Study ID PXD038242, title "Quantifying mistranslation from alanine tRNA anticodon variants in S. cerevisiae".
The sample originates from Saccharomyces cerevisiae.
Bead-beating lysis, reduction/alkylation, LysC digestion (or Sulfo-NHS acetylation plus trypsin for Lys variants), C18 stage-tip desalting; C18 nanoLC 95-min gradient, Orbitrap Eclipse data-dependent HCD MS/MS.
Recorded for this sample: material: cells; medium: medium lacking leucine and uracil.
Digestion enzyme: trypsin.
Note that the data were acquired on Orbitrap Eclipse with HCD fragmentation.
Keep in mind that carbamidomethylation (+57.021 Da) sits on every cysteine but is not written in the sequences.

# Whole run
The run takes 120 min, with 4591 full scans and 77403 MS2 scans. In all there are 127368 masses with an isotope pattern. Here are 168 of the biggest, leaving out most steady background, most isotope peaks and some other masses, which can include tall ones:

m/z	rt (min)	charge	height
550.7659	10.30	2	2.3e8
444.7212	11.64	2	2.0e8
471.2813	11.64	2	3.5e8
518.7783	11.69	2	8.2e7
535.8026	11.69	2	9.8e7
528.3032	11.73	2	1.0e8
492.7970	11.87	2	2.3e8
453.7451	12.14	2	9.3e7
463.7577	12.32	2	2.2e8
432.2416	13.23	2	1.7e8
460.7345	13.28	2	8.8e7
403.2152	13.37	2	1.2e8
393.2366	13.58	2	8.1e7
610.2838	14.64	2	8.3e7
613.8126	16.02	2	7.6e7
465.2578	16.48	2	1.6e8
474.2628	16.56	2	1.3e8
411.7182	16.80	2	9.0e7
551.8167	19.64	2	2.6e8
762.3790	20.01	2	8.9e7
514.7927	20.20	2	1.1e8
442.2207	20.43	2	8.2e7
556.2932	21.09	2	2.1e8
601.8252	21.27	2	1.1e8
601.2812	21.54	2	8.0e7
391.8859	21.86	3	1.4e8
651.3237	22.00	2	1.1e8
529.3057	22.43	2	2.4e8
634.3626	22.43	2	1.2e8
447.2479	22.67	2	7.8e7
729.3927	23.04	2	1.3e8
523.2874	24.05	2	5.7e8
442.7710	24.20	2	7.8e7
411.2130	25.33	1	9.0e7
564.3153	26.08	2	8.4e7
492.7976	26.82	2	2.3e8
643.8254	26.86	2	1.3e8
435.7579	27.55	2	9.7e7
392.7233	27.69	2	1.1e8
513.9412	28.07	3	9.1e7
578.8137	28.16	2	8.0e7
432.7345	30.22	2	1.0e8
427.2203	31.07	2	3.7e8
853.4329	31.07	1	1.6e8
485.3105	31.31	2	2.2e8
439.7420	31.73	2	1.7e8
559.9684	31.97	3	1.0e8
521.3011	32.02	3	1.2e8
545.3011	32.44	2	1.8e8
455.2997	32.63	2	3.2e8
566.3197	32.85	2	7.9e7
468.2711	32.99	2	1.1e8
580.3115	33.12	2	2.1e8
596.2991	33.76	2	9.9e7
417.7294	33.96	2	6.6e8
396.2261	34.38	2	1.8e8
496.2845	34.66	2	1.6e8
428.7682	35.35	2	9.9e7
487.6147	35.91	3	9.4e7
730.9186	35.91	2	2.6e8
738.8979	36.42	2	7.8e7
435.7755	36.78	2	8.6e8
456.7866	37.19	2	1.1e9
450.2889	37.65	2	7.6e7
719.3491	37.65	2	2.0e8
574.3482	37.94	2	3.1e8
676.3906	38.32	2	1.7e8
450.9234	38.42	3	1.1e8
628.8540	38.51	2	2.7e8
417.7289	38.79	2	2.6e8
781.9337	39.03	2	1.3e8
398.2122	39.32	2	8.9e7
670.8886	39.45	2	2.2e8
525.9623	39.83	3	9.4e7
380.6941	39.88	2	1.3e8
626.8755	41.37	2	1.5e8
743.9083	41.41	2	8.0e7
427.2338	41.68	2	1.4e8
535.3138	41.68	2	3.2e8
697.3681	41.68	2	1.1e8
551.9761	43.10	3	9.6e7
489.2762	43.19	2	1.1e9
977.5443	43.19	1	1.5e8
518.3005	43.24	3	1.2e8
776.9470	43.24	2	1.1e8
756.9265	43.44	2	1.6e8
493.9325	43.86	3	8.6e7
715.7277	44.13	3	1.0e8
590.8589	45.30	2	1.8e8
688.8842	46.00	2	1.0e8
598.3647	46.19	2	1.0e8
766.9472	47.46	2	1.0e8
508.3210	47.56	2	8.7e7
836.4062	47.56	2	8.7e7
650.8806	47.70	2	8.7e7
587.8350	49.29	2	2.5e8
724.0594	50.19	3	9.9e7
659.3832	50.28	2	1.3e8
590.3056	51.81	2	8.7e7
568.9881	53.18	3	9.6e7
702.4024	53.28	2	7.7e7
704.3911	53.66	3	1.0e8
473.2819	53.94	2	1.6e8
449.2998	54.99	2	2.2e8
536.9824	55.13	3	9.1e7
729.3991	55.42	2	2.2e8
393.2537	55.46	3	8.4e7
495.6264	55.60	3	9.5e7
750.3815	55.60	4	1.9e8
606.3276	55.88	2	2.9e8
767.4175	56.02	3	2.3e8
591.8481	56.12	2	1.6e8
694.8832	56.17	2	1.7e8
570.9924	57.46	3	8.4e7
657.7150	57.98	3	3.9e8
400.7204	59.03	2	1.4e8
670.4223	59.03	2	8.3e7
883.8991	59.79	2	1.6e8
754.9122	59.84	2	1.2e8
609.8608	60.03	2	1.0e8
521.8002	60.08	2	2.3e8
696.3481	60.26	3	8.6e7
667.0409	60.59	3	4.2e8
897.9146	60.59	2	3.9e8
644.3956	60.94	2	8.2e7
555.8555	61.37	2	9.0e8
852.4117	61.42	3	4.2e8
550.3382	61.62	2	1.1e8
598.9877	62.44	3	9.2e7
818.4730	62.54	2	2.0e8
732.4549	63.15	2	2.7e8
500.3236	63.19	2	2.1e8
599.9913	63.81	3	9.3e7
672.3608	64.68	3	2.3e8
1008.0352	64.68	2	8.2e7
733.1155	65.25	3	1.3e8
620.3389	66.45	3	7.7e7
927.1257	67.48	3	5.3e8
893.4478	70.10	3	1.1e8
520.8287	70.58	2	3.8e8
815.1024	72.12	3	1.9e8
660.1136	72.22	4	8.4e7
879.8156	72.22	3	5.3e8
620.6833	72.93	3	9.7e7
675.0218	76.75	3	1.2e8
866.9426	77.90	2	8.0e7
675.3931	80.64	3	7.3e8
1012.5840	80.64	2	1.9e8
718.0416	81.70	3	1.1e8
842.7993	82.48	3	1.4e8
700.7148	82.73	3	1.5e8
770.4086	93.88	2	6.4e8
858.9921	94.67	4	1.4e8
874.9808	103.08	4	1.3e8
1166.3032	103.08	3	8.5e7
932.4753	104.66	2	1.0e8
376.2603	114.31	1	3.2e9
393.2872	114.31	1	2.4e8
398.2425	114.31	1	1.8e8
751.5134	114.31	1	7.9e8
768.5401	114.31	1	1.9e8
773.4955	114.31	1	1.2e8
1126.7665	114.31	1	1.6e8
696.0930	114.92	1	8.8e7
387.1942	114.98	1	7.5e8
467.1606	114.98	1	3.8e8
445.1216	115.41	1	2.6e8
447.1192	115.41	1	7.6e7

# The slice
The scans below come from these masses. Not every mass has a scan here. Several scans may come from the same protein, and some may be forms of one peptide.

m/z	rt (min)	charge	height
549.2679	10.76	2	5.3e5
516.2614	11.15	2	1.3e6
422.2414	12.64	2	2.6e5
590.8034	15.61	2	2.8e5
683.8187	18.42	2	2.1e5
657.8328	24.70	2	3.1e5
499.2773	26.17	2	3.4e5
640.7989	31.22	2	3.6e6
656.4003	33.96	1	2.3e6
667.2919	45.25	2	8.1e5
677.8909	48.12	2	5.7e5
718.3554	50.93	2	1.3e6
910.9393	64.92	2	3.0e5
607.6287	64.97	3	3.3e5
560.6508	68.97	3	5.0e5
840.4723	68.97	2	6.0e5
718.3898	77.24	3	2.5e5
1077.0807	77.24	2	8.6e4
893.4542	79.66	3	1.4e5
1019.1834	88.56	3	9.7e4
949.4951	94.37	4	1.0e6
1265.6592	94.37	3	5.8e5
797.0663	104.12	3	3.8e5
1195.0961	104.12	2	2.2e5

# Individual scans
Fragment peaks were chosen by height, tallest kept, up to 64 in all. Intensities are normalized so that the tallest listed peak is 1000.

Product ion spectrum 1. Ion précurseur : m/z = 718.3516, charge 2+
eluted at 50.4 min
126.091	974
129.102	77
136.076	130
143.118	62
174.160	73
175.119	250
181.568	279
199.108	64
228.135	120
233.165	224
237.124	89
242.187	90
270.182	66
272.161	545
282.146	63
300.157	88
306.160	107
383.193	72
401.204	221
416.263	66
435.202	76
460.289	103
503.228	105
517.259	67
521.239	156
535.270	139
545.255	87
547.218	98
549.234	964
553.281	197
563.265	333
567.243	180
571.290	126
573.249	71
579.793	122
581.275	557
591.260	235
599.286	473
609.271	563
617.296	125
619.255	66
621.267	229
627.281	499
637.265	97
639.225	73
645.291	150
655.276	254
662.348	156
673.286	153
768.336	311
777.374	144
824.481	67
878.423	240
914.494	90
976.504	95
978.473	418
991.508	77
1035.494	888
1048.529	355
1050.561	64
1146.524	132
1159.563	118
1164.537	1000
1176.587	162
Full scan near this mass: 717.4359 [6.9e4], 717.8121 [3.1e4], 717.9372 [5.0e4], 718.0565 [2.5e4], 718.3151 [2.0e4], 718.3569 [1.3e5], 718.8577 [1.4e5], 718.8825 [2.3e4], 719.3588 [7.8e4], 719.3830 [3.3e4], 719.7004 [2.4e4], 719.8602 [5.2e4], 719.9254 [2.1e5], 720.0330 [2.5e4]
Top hit: TK[Acetyl]EGPIFGEEMR, probability 0.99
Interpreted peaks:
| m/z | ion |
|---|---|
| 126.09 | Imm-K(ac)-NH3 |
| 143.12 | Imm-K(ac) |
| 175.12 | y1 |
| 272.16 | b2 |
| 306.16 | y2 |
| 383.19 | b3-H2O |
| 401.20 | b3 |
| 435.20 | y3 |
| 547.22 | y4-NH3 |
| 621.27 | y5 |
| 768.34 | y6 |
| 978.47 | y8 |
| 1035.49 | y9 |
| 1146.52 | y10-H2O |
| 1164.54 | y10 |

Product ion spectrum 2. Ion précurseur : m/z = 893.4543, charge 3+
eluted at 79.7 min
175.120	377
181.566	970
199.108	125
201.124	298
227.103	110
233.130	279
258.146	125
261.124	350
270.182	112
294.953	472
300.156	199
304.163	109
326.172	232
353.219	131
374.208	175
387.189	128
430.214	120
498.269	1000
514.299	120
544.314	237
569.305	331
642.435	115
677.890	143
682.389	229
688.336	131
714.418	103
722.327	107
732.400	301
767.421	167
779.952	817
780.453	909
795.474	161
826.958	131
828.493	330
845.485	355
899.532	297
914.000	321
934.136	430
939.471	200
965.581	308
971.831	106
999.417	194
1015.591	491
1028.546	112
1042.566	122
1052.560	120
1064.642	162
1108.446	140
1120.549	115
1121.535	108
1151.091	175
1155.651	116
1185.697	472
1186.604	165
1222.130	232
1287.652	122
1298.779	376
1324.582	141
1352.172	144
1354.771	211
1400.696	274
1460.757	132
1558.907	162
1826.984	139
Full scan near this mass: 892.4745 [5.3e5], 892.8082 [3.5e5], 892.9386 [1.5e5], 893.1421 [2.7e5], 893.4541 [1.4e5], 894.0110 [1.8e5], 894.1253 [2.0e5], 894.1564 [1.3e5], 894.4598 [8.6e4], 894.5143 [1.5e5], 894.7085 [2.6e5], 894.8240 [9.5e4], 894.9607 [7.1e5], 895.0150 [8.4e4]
Top hit: DHWSTLGSDPLDPTSK[Acetyl]AGEIVLAAR, probability 0.90
Interpreted peaks:
| m/z | ion |
|---|---|
| 175.12 | y1 |
| 642.44 | y6 |
| 677.89 | y13++ |
| 722.33 | b6-H2O |
| 828.49 | y8 |
| 899.53 | y9 |
| 999.42 | b9 |
| 1324.58 | b12 |
| 1354.77 | y13 |

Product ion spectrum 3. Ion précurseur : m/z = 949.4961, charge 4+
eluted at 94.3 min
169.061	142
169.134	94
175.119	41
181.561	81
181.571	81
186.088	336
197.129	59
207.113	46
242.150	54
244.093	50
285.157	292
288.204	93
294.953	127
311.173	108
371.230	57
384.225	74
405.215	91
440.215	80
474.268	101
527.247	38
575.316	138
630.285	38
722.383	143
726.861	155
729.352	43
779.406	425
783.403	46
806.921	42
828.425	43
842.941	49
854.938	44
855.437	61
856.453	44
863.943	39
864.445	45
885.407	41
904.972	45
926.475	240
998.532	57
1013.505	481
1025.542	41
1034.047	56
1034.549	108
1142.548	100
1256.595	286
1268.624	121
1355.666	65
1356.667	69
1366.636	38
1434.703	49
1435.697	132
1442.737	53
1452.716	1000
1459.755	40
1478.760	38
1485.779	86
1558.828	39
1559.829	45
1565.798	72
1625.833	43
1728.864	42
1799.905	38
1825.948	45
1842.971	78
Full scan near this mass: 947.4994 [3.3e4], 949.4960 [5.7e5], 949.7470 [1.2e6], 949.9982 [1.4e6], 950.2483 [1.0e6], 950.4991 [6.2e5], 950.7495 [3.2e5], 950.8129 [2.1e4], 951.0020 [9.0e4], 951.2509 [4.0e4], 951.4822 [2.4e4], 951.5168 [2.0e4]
Top hit: GQVVSEEQRPGTPLFTVK[Acetyl]AYLPVNESFGFTGELR, probability 0.99
Interpreted peaks:
| m/z | ion |
|---|---|
| 169.06 | b2-NH3 |
| 169.13 | internal PV-CO |
| 175.12 | y1 |
| 186.09 | b2 |
| 197.13 | internal PV |
| 242.15 | internal K[Acetyl]A |
| 244.09 | internal NE |
| 285.16 | b3 |
| 288.20 | y2 |
| 311.17 | internal PVN |
| 371.23 | internal TVK[Acetyl] |
| 384.23 | b4 |
| 405.22 | internal K[Acetyl]AY |
| 440.22 | internal PVNE |
| 474.27 | y4 |
| 527.25 | internal PVNES |
| 575.32 | y5 |
| 722.38 | y6 |
| 726.86 | y13++ |
| 779.41 | y7 |
| 783.40 | y14++ |
| 854.94 | b16-H2O++ |
| 855.44 | b16-NH3++ |
| 863.94 | b16++ |
| 864.45 | b16++ iso1 |
| 904.97 | b17-NH3++ |
| 926.48 | y8 |
| 998.53 | b18++ |
| 1013.51 | b9 |
| 1025.54 | b19-NH3++ |
| 1034.05 | b19++ |
| 1034.55 | b19++ iso1 |
| 1142.55 | y10 |
| 1256.60 | y11 |
| 1268.62 | b12 |
| 1355.67 | y12 |
| 1356.67 | y12 iso1 |
| 1434.70 | y13-H2O |
| 1435.70 | y13-NH3 |
| 1452.72 | y13 |
| 1478.76 | b14 |
| 1565.80 | y14 |
| 1625.83 | b15 |
| 1728.86 | y15 |
| 1799.91 | y16 |
| 1825.95 | b17 |

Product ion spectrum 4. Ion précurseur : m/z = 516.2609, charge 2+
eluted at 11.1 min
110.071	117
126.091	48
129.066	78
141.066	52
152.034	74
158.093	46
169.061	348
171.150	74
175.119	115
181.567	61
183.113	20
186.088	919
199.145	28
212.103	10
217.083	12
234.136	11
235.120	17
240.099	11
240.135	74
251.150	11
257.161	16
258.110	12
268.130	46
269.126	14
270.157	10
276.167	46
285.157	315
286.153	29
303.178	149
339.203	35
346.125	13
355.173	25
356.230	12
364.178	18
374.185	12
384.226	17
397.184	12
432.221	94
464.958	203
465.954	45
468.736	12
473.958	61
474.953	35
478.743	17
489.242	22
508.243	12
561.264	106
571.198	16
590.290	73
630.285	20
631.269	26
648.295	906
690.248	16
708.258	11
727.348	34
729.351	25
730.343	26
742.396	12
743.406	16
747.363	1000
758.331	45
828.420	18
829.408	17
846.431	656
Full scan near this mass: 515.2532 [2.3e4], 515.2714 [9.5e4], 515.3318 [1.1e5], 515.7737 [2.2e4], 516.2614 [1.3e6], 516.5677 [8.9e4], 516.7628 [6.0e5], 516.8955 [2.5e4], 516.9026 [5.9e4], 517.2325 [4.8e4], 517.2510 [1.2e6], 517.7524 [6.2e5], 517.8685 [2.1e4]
Compared with scan 3, this peptide measures about 2763.45 Da lighter. Recurring here: scan 3's b2, b3, b4 and y1.
Top hit: GQVVSEEQR, probability 0.99
Interpreted peaks:
| m/z | ion |
|---|---|
| 158.09 | a2 |
| 169.06 | b2-NH3 |
| 171.15 | internal VV-CO |
| 175.12 | y1 |
| 186.09 | b2 |
| 199.15 | internal VV |
| 217.08 | internal SE |
| 240.10 | internal EQ-H2O |
| 257.16 | a3 |
| 258.11 | internal EQ |
| 268.13 | b3-NH3 |
| 285.16 | b3 |
| 286.15 | y2-NH3 |
| 303.18 | y2 |
| 346.13 | internal SEE |
| 356.23 | a4 |
| 374.19 | y6++ |
| 384.23 | b4 |
| 432.22 | y3 |
| 478.74 | y8-H2O++ |
| 561.26 | y4 |
| 630.29 | y5-H2O |
| 631.27 | y5-NH3 |
| 648.30 | y5 |
| 730.34 | y6-NH3 |
| 747.36 | y6 |
| 828.42 | y7-H2O |
| 829.41 | y7-NH3 |
| 846.43 | y7 |

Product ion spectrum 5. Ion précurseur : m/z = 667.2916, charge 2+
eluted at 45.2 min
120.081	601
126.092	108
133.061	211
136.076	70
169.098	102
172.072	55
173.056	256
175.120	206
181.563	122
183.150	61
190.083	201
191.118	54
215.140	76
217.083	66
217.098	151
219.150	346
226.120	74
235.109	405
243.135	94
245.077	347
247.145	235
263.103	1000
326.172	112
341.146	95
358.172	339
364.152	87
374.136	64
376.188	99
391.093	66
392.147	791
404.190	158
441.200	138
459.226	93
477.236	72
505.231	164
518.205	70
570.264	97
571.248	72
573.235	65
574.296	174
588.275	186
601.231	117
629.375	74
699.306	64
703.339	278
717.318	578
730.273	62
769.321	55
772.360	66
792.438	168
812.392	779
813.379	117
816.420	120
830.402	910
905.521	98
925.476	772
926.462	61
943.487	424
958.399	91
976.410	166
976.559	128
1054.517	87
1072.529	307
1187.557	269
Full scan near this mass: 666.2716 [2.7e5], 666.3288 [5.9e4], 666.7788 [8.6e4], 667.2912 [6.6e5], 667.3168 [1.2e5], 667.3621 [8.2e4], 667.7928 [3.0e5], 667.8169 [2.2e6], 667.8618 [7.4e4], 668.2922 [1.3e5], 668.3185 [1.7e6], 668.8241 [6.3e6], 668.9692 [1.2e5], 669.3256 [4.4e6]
Top hit: FVEPIDDCPAGN, probability 0.99
Interpreted peaks:
| m/z | ion |
|---|---|
| 120.08 | Imm-F |
| 133.06 | y1 |
| 172.07 | y2-H2O |
| 173.06 | y2-NH3 |
| 190.08 | y2 |
| 219.15 | a2 |
| 247.15 | b2 |
| 341.15 | y4-NH3 |
| 358.17 | y4 |
| 376.19 | b3 |
| 518.21 | y5 |
| 958.40 | y9 |
| 976.41 | b8 |

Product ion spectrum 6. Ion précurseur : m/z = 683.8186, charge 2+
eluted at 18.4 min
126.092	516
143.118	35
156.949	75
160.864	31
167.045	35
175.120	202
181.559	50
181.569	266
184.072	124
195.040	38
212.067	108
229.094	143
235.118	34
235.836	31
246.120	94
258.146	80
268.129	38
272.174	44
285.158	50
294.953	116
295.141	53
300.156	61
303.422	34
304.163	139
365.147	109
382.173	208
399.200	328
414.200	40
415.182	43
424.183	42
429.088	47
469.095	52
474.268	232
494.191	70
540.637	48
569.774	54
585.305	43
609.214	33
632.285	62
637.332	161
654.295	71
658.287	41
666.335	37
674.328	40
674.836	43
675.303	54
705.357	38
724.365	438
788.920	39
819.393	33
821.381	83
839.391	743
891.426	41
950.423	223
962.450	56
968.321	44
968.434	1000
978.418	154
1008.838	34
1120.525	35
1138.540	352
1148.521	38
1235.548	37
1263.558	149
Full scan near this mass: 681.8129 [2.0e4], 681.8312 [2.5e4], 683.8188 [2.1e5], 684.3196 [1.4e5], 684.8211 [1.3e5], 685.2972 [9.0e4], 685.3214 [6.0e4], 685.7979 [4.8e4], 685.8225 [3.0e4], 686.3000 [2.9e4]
Top hit: NNK[Acetyl]EDSYK[Acetyl]ER, probability 0.90
Interpreted peaks:
| m/z | ion |
|---|---|
| 126.09 | Imm-K(ac)-NH3 |
| 143.12 | Imm-K(ac) |
| 175.12 | y1 |
| 212.07 | b2-NH3 |
| 229.09 | b2 |
| 285.16 | internal NK[Acetyl] |
| 300.16 | internal K[Acetyl]E |
| 304.16 | y2 |
| 382.17 | b3-NH3 |
| 399.20 | b3 |
| 414.20 | internal NK[Acetyl]E |
| 415.18 | internal K[Acetyl]ED |
| 474.27 | y3 |
| 569.77 | y8++ |
| 637.33 | y4 |
| 675.30 | prec-NH3++ |
| 724.37 | y5 |
| 821.38 | y6-H2O |
| 839.39 | y6 |
| 950.42 | y7-H2O |
| 968.43 | y7 |
| 1120.53 | y8-H2O |
| 1138.54 | y8 |
| 1235.55 | y9-NH3 |

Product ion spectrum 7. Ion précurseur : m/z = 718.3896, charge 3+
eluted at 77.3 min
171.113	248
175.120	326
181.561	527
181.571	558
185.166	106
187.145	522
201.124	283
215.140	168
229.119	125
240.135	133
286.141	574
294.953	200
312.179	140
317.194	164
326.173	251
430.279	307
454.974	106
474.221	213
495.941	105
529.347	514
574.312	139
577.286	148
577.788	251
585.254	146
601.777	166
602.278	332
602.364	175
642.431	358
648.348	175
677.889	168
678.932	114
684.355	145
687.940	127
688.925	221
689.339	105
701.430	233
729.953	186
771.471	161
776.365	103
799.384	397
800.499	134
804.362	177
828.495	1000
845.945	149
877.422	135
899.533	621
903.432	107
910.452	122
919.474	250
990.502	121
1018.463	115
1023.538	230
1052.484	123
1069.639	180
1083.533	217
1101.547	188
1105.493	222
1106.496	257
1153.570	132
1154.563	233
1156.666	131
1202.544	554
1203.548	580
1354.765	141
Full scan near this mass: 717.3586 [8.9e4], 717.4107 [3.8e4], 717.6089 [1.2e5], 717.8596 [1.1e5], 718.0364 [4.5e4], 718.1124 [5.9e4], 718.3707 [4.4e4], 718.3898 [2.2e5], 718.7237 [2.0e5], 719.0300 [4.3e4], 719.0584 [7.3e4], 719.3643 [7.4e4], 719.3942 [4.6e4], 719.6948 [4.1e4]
Compared with scan 2, this peptide measures about 525.19 Da lighter. Shared peaks include scan 2's y1, y6, y8, y9, y13 and y13++. Moved by the same mass: that scan's b9 to 474.22 (b5 here), b12 to 799.38 (b8 here).
Top hit: TLGSDPLDPTSK[Acetyl]AGEIVLAAR, probability 0.99
Interpreted peaks:
| m/z | ion |
|---|---|
| 175.12 | y1 |
| 187.15 | a2 |
| 215.14 | b2 |
| 286.14 | internal PTS |
| 317.19 | y3 |
| 326.17 | internal DPL |
| 430.28 | y4 |
| 474.22 | b5 |
| 529.35 | y5 |
| 642.43 | y6 |
| 677.89 | y13++ |
| 684.36 | b7 |
| 771.47 | y7 |
| 799.38 | b8 |
| 828.50 | y8 |
| 899.53 | y9 |
| 1069.64 | y10 |
| 1156.67 | y11 |
| 1354.77 | y13 |

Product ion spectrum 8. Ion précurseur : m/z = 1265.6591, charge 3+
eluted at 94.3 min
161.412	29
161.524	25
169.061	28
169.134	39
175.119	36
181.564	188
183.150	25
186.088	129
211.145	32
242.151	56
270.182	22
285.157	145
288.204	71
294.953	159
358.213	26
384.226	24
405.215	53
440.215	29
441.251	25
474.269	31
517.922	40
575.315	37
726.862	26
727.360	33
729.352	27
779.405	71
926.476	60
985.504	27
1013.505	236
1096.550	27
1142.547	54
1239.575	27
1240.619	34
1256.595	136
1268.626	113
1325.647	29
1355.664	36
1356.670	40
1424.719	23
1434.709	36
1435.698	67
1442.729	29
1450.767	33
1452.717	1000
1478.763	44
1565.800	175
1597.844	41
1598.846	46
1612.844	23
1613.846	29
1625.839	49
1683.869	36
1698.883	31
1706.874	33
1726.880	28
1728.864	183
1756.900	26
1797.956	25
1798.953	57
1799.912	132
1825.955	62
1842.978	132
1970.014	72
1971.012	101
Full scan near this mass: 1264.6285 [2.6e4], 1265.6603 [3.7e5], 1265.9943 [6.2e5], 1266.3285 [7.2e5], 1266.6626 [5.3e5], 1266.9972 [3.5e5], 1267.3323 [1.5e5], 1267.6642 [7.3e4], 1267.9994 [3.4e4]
Same neutral mass as scan 3, at another charge and at about the same time. Recurring here: scan 3's y10, y11, y12, y13, y13++, y14, y15 and y16.
Top hit: GQVVSEEQRPGTPLFTVK[Acetyl]AYLPVNESFGFTGELR, probability 0.99
Interpreted peaks:
| m/z | ion |
|---|---|
| 169.06 | b2-NH3 |
| 175.12 | y1 |
| 183.15 | internal PL-CO |
| 186.09 | b2 |
| 211.15 | internal PL |
| 242.15 | internal K[Acetyl]A |
| 270.18 | internal VK[Acetyl] |
| 285.16 | b3 |
| 288.20 | y2 |
| 358.21 | internal PLF |
| 384.23 | b4 |
| 405.22 | internal K[Acetyl]AY |
| 440.22 | internal PVNE |
| 474.27 | y4 |
| 575.32 | y5 |
| 726.86 | y13++ |
| 727.36 | y13++ iso1 |
| 779.41 | y7 |
| 926.48 | y8 |
| 985.50 | y17++ |
| 1013.51 | b9 |
| 1142.55 | y10 |
| 1239.58 | y11-NH3 |
| 1256.60 | y11 |
| 1268.63 | b12 |
| 1355.66 | y12 |
| 1356.67 | y12 iso1 |
| 1434.71 | y13-H2O |
| 1435.70 | y13-NH3 |
| 1450.77 | a14 |
| 1452.72 | y13 |
| 1478.76 | b14 |
| 1565.80 | y14 |
| 1597.84 | a15 |
| 1598.85 | a15 iso1 |
| 1625.84 | b15 |
| 1698.88 | a16 |
| 1726.88 | b16 |
| 1728.86 | y15 |
| 1797.96 | a17 |
| 1799.91 | y16 |
| 1825.96 | b17 |
| 1970.01 | y17 |
| 1971.01 | y17 iso1 |

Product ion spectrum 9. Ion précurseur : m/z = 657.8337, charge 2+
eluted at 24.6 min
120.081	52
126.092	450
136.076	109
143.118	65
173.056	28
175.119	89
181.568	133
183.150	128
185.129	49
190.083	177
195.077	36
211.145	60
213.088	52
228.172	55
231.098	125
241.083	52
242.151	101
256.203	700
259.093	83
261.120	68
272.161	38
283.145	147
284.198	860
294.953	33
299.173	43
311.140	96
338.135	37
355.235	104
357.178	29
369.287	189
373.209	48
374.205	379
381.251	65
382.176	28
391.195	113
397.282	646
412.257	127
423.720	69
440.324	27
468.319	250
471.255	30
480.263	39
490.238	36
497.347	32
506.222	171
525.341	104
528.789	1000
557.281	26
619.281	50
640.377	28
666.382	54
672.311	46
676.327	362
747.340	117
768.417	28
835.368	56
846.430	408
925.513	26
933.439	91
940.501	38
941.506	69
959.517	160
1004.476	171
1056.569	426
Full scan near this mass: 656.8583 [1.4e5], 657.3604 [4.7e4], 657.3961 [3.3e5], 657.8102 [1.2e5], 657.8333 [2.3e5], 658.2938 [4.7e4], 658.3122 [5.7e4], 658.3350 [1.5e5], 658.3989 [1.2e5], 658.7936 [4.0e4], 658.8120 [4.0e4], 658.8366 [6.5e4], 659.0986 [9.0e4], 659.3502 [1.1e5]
Top hit: EEPLK[Acetyl]K[Acetyl]DSER, probability 0.90
Interpreted peaks:
| m/z | ion |
|---|---|
| 126.09 | Imm-K(ac)-NH3 |
| 143.12 | Imm-K(ac) |
| 175.12 | y1 |
| 231.10 | a2 |
| 241.08 | b2-H2O |
| 259.09 | b2 |
| 338.14 | b3-H2O |
| 381.25 | internal PLK[Acetyl] |
| 391.20 | y3 |
| 423.72 | y6++ |
| 471.26 | y7-H2O++ |
| 480.26 | y7++ |
| 506.22 | y4 |
| 528.79 | y8++ |
| 666.38 | internal PLK[Acetyl]K[Acetyl]D |
| 676.33 | y5 |
| 846.43 | y6 |
| 941.51 | y7-H2O |
| 959.52 | y7 |
| 1056.57 | y8 |

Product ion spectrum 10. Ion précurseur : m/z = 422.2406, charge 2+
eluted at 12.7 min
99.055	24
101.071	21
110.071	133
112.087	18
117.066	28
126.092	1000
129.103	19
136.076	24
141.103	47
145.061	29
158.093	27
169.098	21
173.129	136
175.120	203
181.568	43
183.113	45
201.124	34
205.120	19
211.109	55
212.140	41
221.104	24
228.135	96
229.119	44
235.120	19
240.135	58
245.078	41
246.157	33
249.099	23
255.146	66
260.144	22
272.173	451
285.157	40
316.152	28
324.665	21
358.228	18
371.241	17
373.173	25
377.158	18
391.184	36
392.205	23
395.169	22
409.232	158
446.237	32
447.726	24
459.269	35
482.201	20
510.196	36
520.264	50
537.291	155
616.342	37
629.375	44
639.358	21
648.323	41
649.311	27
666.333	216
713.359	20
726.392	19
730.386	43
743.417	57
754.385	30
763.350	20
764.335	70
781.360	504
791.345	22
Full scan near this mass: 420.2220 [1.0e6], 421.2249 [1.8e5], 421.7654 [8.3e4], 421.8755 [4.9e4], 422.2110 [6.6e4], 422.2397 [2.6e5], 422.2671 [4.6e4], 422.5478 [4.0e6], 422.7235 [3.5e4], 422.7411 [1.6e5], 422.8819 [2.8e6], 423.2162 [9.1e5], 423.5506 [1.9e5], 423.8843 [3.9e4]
Top hit: LNK[Acetyl]AEAR, probability 0.90
Interpreted peaks:
| m/z | ion |
|---|---|
| 112.09 | Imm-R-NH3 |
| 126.09 | Imm-K(ac)-NH3 |
| 158.09 | y1-NH3 |
| 175.12 | y1 |
| 211.11 | b2-NH3 |
| 228.14 | b2 |
| 246.16 | y2 |
| 446.24 | y4 |
| 616.34 | y5 |
| 713.36 | y6-NH3 |
| 730.39 | y6 |

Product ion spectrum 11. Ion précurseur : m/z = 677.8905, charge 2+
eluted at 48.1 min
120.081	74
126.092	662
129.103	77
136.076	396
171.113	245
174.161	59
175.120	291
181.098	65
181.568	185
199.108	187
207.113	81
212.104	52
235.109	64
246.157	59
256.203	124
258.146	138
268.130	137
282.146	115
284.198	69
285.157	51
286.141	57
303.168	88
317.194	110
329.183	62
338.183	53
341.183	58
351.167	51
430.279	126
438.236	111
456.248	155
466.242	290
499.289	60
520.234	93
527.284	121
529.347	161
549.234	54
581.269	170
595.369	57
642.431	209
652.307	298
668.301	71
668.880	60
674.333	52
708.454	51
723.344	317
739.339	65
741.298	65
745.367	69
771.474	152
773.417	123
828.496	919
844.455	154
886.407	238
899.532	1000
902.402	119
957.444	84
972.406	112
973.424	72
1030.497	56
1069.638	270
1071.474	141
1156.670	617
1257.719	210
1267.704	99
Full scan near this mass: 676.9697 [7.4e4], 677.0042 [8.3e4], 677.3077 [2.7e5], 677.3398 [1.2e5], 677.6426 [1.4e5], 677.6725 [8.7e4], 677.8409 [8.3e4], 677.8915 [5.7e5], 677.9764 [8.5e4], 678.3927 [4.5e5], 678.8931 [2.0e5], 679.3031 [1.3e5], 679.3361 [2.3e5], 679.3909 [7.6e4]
Against scan 7, the neutral mass is about 798.38 Da lighter. The peaks in common include that scan's y4, y5, y6, y7, y8, y9, y10 and y11.
Top hit: PTSK[Acetyl]AGEIVLAAR, probability 0.99
Interpreted peaks:
| m/z | ion |
|---|---|
| 126.09 | Imm-K(ac)-NH3 |
| 171.11 | a2 |
| 175.12 | y1 |
| 181.10 | b2-H2O |
| 199.11 | b2 |
| 246.16 | y2 |
| 258.15 | a3 |
| 268.13 | b3-H2O |
| 284.20 | internal VLA |
| 286.14 | b3 |
| 317.19 | y3 |
| 329.18 | internal SK[Acetyl]A |
| 430.28 | y4 |
| 438.24 | b4-H2O |
| 456.25 | b4 |
| 499.29 | a5 |
| 527.28 | b5 |
| 529.35 | y5 |
| 642.43 | y6 |
| 668.88 | prec-H2O++ |
| 771.47 | y7 |
| 828.50 | y8 |
| 899.53 | y9 |
| 1069.64 | y10 |
| 1156.67 | y11 |
| 1257.72 | y12 |

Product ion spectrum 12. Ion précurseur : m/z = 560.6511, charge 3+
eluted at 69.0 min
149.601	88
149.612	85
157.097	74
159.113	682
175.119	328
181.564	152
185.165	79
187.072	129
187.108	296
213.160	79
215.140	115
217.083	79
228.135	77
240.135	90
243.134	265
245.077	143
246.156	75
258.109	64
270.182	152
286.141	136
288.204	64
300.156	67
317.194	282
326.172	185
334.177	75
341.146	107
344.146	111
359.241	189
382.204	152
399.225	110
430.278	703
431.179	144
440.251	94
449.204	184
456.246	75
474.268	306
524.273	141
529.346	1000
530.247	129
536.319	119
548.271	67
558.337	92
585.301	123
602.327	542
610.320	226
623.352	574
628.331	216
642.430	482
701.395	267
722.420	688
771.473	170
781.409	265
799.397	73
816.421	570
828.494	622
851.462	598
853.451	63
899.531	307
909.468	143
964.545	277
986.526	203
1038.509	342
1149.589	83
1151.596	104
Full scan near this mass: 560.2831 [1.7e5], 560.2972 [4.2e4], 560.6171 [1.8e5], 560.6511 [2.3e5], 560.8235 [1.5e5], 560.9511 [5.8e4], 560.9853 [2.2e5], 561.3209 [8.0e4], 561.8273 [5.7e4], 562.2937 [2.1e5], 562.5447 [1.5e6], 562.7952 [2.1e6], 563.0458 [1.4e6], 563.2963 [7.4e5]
Compared with scan 11, this peptide measures about 325.17 Da heavier. The peaks in common include that scan's y2, y3, y4, y5, y6, y7, y8 and y9. Moved by the same mass: scan 11's b2 to 524.27 (b5 here), b4 to 781.41 (b7 here).
Top hit: PLDPTSK[Acetyl]AGEIVLAAR, probability 0.99
Interpreted peaks:
| m/z | ion |
|---|---|
| 175.12 | y1 |
| 246.16 | y2 |
| 258.11 | internal AGE |
| 286.14 | internal PTS |
| 300.16 | internal GEI |
| 317.19 | y3 |
| 326.17 | b3 |
| 382.20 | b7-H2O++ |
| 399.23 | internal GEIV |
| 430.28 | y4 |
| 456.25 | internal PTSK[Acetyl] |
| 524.27 | b5 |
| 529.35 | y5 |
| 642.43 | y6 |
| 771.47 | y7 |
| 781.41 | b7 |
| 828.49 | y8 |
| 899.53 | y9 |
| 909.47 | b9 |
| 1038.51 | b10 |
| 1151.60 | b11 |

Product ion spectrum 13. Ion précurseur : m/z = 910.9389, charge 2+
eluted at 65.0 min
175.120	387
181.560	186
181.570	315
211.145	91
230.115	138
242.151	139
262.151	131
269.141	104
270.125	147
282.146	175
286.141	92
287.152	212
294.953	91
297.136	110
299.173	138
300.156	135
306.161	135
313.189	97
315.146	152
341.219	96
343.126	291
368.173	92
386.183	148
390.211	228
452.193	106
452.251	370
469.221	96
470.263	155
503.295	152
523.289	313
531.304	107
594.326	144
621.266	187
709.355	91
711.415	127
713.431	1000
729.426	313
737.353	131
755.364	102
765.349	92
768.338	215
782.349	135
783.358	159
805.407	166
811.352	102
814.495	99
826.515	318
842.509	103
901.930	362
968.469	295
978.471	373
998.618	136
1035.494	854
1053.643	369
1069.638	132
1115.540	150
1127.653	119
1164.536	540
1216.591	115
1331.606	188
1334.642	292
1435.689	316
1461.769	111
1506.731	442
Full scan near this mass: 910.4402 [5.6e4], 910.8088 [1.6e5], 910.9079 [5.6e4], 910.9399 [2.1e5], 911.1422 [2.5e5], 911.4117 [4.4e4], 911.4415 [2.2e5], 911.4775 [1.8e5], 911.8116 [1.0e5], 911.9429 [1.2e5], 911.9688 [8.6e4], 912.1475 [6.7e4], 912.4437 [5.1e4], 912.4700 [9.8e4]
Compared with scan 1, the neutral mass is about 385.17 Da heavier. Shared peaks include that scan's y1, y2, y5, y6, y8, y9 and y10.
Top hit: QWATK[Acetyl]EGPIFGEEMR, probability 0.99
Interpreted peaks:
| m/z | ion |
|---|---|
| 175.12 | y1 |
| 287.15 | a2 |
| 297.14 | b2-H2O |
| 306.16 | y2 |
| 315.15 | b2 |
| 368.17 | b3-H2O |
| 386.18 | b3 |
| 469.22 | b4-H2O |
| 621.27 | y5 |
| 768.34 | y6 |
| 901.93 | prec-H2O++ |
| 978.47 | y8 |
| 1035.49 | y9 |
| 1164.54 | y10 |
| 1334.64 | y11 |
| 1435.69 | y12 |
| 1506.73 | y13 |

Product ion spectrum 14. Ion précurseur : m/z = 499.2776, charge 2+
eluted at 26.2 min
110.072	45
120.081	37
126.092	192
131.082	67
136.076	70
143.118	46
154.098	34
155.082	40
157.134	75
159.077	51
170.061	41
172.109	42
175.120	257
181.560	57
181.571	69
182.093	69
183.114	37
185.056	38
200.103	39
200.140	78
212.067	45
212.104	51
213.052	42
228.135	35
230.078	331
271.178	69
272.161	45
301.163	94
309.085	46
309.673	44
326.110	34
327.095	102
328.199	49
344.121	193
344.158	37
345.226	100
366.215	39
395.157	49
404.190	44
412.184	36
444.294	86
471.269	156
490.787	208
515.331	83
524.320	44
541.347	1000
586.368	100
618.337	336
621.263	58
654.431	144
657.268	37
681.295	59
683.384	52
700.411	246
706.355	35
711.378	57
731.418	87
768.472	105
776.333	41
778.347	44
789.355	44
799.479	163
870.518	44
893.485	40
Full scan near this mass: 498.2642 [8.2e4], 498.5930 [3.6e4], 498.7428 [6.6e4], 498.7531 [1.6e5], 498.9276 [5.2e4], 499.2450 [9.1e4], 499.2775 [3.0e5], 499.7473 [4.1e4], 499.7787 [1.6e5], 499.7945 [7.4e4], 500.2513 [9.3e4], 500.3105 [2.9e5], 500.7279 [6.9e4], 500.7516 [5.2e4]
Top hit: DNNLPVK[Acetyl]R, probability 0.99
Interpreted peaks:
| m/z | ion |
|---|---|
| 126.09 | Imm-K(ac)-NH3 |
| 143.12 | Imm-K(ac) |
| 175.12 | y1 |
| 200.14 | internal NL-CO |
| 212.07 | b2-H2O |
| 213.05 | b2-NH3 |
| 228.14 | internal NL |
| 230.08 | b2 |
| 271.18 | y4++ |
| 326.11 | b3-H2O |
| 327.10 | b3-NH3 |
| 328.20 | y2-NH3 |
| 344.12 | b3 |
| 345.23 | y2 |
| 444.29 | y3 |
| 524.32 | y4-NH3 |
| 541.35 | y4 |
| 654.43 | y5 |
| 768.47 | y6 |

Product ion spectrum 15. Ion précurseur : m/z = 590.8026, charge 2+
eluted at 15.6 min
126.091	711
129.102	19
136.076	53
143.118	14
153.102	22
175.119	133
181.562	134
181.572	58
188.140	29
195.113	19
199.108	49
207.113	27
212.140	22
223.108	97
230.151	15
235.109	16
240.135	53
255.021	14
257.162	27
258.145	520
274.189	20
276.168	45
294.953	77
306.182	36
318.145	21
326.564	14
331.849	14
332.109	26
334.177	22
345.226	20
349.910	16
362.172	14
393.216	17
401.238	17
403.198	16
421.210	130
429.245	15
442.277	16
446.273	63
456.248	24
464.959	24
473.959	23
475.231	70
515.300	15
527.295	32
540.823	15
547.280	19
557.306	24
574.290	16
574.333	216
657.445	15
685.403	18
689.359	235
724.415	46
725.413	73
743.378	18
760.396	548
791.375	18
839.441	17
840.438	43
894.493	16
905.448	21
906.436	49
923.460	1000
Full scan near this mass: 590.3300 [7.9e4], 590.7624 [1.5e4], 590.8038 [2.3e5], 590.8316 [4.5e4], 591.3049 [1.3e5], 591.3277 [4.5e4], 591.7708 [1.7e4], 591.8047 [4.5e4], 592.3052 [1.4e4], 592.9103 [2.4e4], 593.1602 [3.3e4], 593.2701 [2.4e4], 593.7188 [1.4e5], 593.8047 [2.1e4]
Top hit: SK[Acetyl]YADQK[Acetyl]TR, probability 0.90
Interpreted peaks:
| m/z | ion |
|---|---|
| 126.09 | Imm-K(ac)-NH3 |
| 136.08 | Imm-Y |
| 143.12 | Imm-K(ac) |
| 175.12 | y1 |
| 207.11 | internal YA-CO |
| 230.15 | a2 |
| 235.11 | internal YA |
| 240.14 | b2-H2O |
| 258.15 | b2 |
| 276.17 | y2 |
| 306.18 | internal K[Acetyl]Y-CO |
| 334.18 | internal K[Acetyl]Y |
| 393.22 | a3 |
| 403.20 | b3-H2O |
| 421.21 | b3 |
| 429.25 | y3-NH3 |
| 446.27 | y3 |
| 557.31 | y4-NH3 |
| 574.33 | y4 |
| 689.36 | y5 |
| 760.40 | y6 |
| 906.44 | y7-NH3 |
| 923.46 | y7 |

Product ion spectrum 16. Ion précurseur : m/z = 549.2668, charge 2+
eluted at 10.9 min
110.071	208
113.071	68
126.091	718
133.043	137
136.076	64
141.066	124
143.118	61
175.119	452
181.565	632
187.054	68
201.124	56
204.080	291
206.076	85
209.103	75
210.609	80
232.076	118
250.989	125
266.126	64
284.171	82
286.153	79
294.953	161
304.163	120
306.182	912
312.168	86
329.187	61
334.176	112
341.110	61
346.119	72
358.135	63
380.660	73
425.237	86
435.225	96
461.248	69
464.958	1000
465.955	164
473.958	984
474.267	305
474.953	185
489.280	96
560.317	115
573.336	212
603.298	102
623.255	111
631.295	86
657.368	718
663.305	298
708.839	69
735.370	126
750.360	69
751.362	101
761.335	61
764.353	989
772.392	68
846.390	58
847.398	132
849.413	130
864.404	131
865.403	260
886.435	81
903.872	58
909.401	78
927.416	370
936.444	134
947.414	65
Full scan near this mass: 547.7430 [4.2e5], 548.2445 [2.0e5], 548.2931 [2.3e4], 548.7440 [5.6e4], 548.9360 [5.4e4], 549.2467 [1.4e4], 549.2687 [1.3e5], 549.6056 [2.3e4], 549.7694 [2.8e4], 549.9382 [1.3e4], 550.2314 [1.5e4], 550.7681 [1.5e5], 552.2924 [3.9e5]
Top hit: K[Acetyl]YTDSSAQR, probability 0.98
Interpreted peaks:
| m/z | ion |
|---|---|
| 126.09 | Imm-K(ac)-NH3 |
| 136.08 | Imm-Y |
| 143.12 | a1 |
| 175.12 | y1 |
| 286.15 | y2-NH3 |
| 306.18 | a2 |
| 334.18 | b2 |
| 435.23 | b3 |
| 461.25 | y4 |
| 663.31 | y6 |
| 764.35 | y7 |
| 909.40 | y8-H2O |
| 927.42 | y8 |
Likely also present: IDHAGHQNDPASQVR/3 at m/z 548.93, with y4 489.28, y5 560.32, b6 631.30, y6 657.37, y7 772.39, y8 886.44

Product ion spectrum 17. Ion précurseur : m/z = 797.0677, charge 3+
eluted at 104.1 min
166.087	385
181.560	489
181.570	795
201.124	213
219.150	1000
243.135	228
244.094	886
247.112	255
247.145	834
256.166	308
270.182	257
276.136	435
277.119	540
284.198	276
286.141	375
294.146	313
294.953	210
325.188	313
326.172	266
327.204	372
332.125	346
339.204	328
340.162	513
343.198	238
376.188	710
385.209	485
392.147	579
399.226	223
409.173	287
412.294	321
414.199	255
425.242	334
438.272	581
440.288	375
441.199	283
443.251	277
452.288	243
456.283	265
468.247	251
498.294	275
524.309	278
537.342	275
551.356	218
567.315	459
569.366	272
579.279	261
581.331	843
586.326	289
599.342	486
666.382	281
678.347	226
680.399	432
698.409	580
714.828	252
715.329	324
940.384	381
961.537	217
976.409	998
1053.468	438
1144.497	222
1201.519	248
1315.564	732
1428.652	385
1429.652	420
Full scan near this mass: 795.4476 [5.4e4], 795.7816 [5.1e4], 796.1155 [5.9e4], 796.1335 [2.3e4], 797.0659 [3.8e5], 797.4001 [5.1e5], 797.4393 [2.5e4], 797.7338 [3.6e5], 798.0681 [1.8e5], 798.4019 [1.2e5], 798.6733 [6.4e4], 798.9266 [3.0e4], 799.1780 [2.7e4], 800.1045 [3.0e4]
Relative to scan 5, the neutral mass is about 1055.61 Da heavier. Recurring here: scan 5's b2, b3 and b8.
Top hit: FVEPIDDCPAGNIIGLVGIDQF, probability 0.99
Interpreted peaks:
| m/z | ion |
|---|---|
| 166.09 | y1 |
| 219.15 | a2 |
| 247.15 | b2 |
| 270.18 | internal GLV |
| 276.14 | y2-H2O |
| 277.12 | y2-NH3 |
| 284.20 | internal IIG |
| 286.14 | internal GID |
| 294.15 | y2 |
| 326.17 | internal VEP |
| 327.20 | internal GLVG |
| 340.16 | internal PAGN |
| 376.19 | b3 |
| 385.21 | internal VGID |
| 392.15 | y3-NH3 |
| 409.17 | y3 |
| 414.20 | internal GIDQ |
| 441.20 | internal PIDD |
| 579.28 | y5 |
| 586.33 | b5 |
| 678.35 | y6 |
| 961.54 | y9 |
| 976.41 | b8 |
| 1144.50 | b10 |
| 1201.52 | b11 |
| 1315.56 | b12 |
| 1428.65 | b13 |
| 1429.65 | b13 iso1 |

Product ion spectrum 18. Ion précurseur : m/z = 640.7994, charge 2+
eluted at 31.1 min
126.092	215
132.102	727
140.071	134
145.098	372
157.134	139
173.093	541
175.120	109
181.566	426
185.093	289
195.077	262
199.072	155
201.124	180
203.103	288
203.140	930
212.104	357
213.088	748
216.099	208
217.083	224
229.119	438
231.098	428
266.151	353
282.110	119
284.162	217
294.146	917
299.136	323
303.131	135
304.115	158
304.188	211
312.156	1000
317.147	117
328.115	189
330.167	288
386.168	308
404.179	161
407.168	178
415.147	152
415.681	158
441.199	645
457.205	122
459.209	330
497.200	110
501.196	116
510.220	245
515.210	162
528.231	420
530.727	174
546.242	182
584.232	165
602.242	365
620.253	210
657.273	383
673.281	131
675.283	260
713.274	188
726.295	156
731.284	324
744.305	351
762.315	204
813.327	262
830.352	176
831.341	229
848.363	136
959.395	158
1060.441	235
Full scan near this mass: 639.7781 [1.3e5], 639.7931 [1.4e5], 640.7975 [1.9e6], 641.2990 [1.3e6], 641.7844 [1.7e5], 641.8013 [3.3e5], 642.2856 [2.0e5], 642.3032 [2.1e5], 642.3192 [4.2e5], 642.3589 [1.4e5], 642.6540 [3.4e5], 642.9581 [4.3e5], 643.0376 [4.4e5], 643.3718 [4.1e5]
Top hit: ETVESESSQTAL, probability 0.99
Interpreted peaks:
| m/z | ion |
|---|---|
| 132.10 | y1 |
| 145.10 | internal TA-CO |
| 173.09 | internal TA |
| 199.07 | internal ES-H2O |
| 201.12 | internal TV |
| 203.10 | a2 |
| 203.14 | y2 |
| 213.09 | b2-H2O |
| 216.10 | internal SQ |
| 217.08 | internal ES |
| 229.12 | internal VE |
| 231.10 | b2 |
| 299.14 | internal SQT-H2O |
| 303.13 | internal SSQ |
| 304.12 | internal SES |
| 304.19 | y3 |
| 312.16 | b3-H2O |
| 317.15 | internal SQT |
| 330.17 | b3 |
| 404.18 | internal SSQT |
| 441.20 | b4-H2O |
| 459.21 | b4 |
| 528.23 | b5-H2O |
| 546.24 | b5 |
| 657.27 | b6-H2O |
| 675.28 | b6 |
| 744.31 | b7-H2O |
| 762.32 | b7 |
| 831.34 | b8-H2O |
| 959.40 | b9-H2O |
| 1060.44 | b10-H2O |

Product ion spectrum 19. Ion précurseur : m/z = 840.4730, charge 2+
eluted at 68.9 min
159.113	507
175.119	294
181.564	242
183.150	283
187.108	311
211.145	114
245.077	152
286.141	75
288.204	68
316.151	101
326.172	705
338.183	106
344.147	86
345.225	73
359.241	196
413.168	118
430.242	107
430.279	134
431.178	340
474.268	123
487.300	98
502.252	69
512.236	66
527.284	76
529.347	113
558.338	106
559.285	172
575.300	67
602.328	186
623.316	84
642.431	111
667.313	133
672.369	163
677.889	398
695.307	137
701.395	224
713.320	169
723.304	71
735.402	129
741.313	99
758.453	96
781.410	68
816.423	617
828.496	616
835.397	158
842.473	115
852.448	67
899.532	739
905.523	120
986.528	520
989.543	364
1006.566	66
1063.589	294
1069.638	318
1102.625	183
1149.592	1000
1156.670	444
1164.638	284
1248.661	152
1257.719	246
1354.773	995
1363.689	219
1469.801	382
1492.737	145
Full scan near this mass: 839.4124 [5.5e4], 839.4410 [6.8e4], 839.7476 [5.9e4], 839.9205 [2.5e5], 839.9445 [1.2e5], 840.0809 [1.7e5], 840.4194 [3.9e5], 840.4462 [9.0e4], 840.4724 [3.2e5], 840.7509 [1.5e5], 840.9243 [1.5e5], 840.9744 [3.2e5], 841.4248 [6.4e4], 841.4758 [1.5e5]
Same neutral mass as scan 12, at another charge and at about the same time. Recurring here: scan 12's b3, b7, y1, y4, y5, y6, y8 and y9.
Top hit: PLDPTSK[Acetyl]AGEIVLAAR, probability 0.99
Interpreted peaks:
| m/z | ion |
|---|---|
| 175.12 | y1 |
| 183.15 | a2 |
| 211.15 | b2 |
| 286.14 | internal PTS |
| 326.17 | b3 |
| 430.28 | y4 |
| 527.28 | internal PTSK[Acetyl]A |
| 529.35 | y5 |
| 642.43 | y6 |
| 677.89 | y13++ |
| 735.40 | y14++ |
| 781.41 | b7 |
| 828.50 | y8 |
| 852.45 | b8 |
| 899.53 | y9 |
| 1069.64 | y10 |
| 1156.67 | y11 |
| 1257.72 | y12 |
| 1354.77 | y13 |
| 1469.80 | y14 |

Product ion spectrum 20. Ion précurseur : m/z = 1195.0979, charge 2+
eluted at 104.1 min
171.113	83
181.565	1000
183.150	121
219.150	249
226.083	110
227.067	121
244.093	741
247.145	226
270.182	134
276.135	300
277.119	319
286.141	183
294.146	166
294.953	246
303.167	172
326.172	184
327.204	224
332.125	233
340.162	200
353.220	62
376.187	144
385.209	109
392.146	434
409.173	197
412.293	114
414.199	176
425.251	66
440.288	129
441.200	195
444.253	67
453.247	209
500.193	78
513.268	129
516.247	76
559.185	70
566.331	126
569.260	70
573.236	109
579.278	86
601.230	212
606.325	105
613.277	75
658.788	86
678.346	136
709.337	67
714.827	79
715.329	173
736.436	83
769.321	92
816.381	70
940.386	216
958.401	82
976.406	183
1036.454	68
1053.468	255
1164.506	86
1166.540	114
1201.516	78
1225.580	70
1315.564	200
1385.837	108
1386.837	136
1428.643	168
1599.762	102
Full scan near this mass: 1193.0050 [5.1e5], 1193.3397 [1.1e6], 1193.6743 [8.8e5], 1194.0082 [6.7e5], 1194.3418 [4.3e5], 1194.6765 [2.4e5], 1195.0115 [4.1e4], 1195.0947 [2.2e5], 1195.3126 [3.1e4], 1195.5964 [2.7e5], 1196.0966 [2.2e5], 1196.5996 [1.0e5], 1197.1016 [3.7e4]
The same neutral mass as scan 17, in a different charge state and at about the same time. Recurring here: scan 17's b8, b11, b12, b13, y2, y3, y5 and y6.
Top hit: FVEPIDDCPAGNIIGLVGIDQF, probability 0.99
Interpreted peaks:
| m/z | ion |
|---|---|
| 219.15 | a2 |
| 247.15 | b2 |
| 270.18 | internal GLV |
| 276.14 | y2-H2O |
| 277.12 | y2-NH3 |
| 286.14 | internal GID |
| 294.15 | y2 |
| 326.17 | internal VEP |
| 327.20 | internal GLVG |
| 340.16 | internal PAGN |
| 376.19 | b3 |
| 385.21 | internal VGID |
| 392.15 | y3-NH3 |
| 409.17 | y3 |
| 414.20 | internal GIDQ |
| 441.20 | internal PIDD |
| 453.25 | internal PAGNI |
| 566.33 | internal PAGNII |
| 579.28 | y5 |
| 601.23 | internal PIDDC |
| 678.35 | y6 |
| 816.38 | b7 |
| 958.40 | b8-H2O |
| 976.41 | b8 |
| 1201.52 | b11 |
| 1315.56 | b12 |
| 1428.64 | b13 |

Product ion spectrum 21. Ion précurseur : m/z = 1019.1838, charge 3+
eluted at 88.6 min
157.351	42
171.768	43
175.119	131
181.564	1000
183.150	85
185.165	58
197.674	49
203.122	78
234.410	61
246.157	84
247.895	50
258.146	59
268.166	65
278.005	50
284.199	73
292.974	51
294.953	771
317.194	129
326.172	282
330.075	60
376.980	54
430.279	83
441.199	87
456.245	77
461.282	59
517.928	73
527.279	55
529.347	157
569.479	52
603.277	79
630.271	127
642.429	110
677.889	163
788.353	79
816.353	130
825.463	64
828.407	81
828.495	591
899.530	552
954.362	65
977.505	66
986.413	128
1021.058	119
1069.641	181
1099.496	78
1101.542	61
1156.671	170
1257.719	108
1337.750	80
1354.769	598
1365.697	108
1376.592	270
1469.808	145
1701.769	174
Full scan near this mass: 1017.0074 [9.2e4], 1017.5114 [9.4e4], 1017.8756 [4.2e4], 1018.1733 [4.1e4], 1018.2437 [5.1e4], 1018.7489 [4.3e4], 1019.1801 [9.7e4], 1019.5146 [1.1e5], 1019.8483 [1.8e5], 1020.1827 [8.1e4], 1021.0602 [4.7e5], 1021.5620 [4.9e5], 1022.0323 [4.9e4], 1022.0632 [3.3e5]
Against scan 2, this peptide measures about 377.19 Da heavier. Shared peaks include that scan's y1, y6, y8, y9, y13 and y13++. Moved by the same mass: that scan's b9 to 1376.59 (b12 here), b12 to 1701.77 (b15 here).
Top hit: MVFDHWSTLGSDPLDPTSK[Acetyl]AGEIVLAAR, probability 0.99
Interpreted peaks:
| m/z | ion |
|---|---|
| 175.12 | y1 |
| 203.12 | a2 |
| 246.16 | y2 |
| 258.15 | internal SK[Acetyl] |
| 284.20 | internal VLA |
| 317.19 | y3 |
| 326.17 | internal DPL |
| 430.28 | y4 |
| 441.20 | internal DPLD |
| 456.25 | internal PTSK[Acetyl] |
| 527.28 | internal PTSK[Acetyl]A |
| 529.35 | y5 |
| 630.27 | b5 |
| 642.43 | y6 |
| 677.89 | y13++ |
| 788.35 | a6 |
| 816.35 | b6 |
| 828.50 | y8 |
| 899.53 | y9 |
| 986.41 | b8-H2O |
| 1069.64 | y10 |
| 1099.50 | b9-H2O |
| 1156.67 | y11 |
| 1257.72 | y12 |
| 1337.75 | y13-NH3 |
| 1354.77 | y13 |
| 1376.59 | b12 |
| 1469.81 | y14 |
| 1701.77 | b15 |

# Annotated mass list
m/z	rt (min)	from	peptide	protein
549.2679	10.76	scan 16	K[Acetyl]YTDSSAQR	BNI4
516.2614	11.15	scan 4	GQVVSEEQR	EFT1
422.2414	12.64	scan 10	LNK[Acetyl]AEAR	BNI4
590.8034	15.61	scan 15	SK[Acetyl]YADQK[Acetyl]TR	BNI4
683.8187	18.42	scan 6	NNK[Acetyl]EDSYK[Acetyl]ER	BNI4
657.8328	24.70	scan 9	EEPLK[Acetyl]K[Acetyl]DSER	BNI4
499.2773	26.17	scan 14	DNNLPVK[Acetyl]R	BNI4
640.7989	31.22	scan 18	ETVESESSQTAL	EFT1
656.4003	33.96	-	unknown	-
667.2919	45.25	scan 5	FVEPIDDCPAGN	EFT1
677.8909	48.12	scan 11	PTSK[Acetyl]AGEIVLAAR	EFT1
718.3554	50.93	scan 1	TK[Acetyl]EGPIFGEEMR	EFT1
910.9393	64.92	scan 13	QWATK[Acetyl]EGPIFGEEMR	EFT1
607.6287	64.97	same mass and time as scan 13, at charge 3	QWATK[Acetyl]EGPIFGEEMR	EFT1
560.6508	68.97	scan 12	PLDPTSK[Acetyl]AGEIVLAAR	EFT1
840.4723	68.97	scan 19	PLDPTSK[Acetyl]AGEIVLAAR	EFT1
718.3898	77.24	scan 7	TLGSDPLDPTSK[Acetyl]AGEIVLAAR	EFT1
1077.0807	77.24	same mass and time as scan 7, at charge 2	TLGSDPLDPTSK[Acetyl]AGEIVLAAR	EFT1
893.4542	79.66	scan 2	DHWSTLGSDPLDPTSK[Acetyl]AGEIVLAAR	EFT1
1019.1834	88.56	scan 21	MVFDHWSTLGSDPLDPTSK[Acetyl]AGEIVLAAR	EFT1
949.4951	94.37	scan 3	GQVVSEEQRPGTPLFTVK[Acetyl]AYLPVNESFGFTGELR	EFT1
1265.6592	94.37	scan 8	GQVVSEEQRPGTPLFTVK[Acetyl]AYLPVNESFGFTGELR	EFT1
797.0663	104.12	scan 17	FVEPIDDCPAGNIIGLVGIDQF	EFT1
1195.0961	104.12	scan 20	FVEPIDDCPAGNIIGLVGIDQF	EFT1

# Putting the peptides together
- Scans 1, 2, 3, 4, 5, 7, 8, 11, 12, 13, 17, 18, 19, 20 and 21: 12 peptides of Elongation factor 2 (EFT1, P32324). These scans cover residues 441-462, 565-576, 668-682, 752-785 and 796-823 of its 842 residues.
- Scans 6, 9, 10, 14, 15 and 16: 6 peptides of Protein BNI4 (BNI4, P53858). These scans cover residues 103-111, 213-220, 260-275, 634-643 and 708-717 of its 892 residues.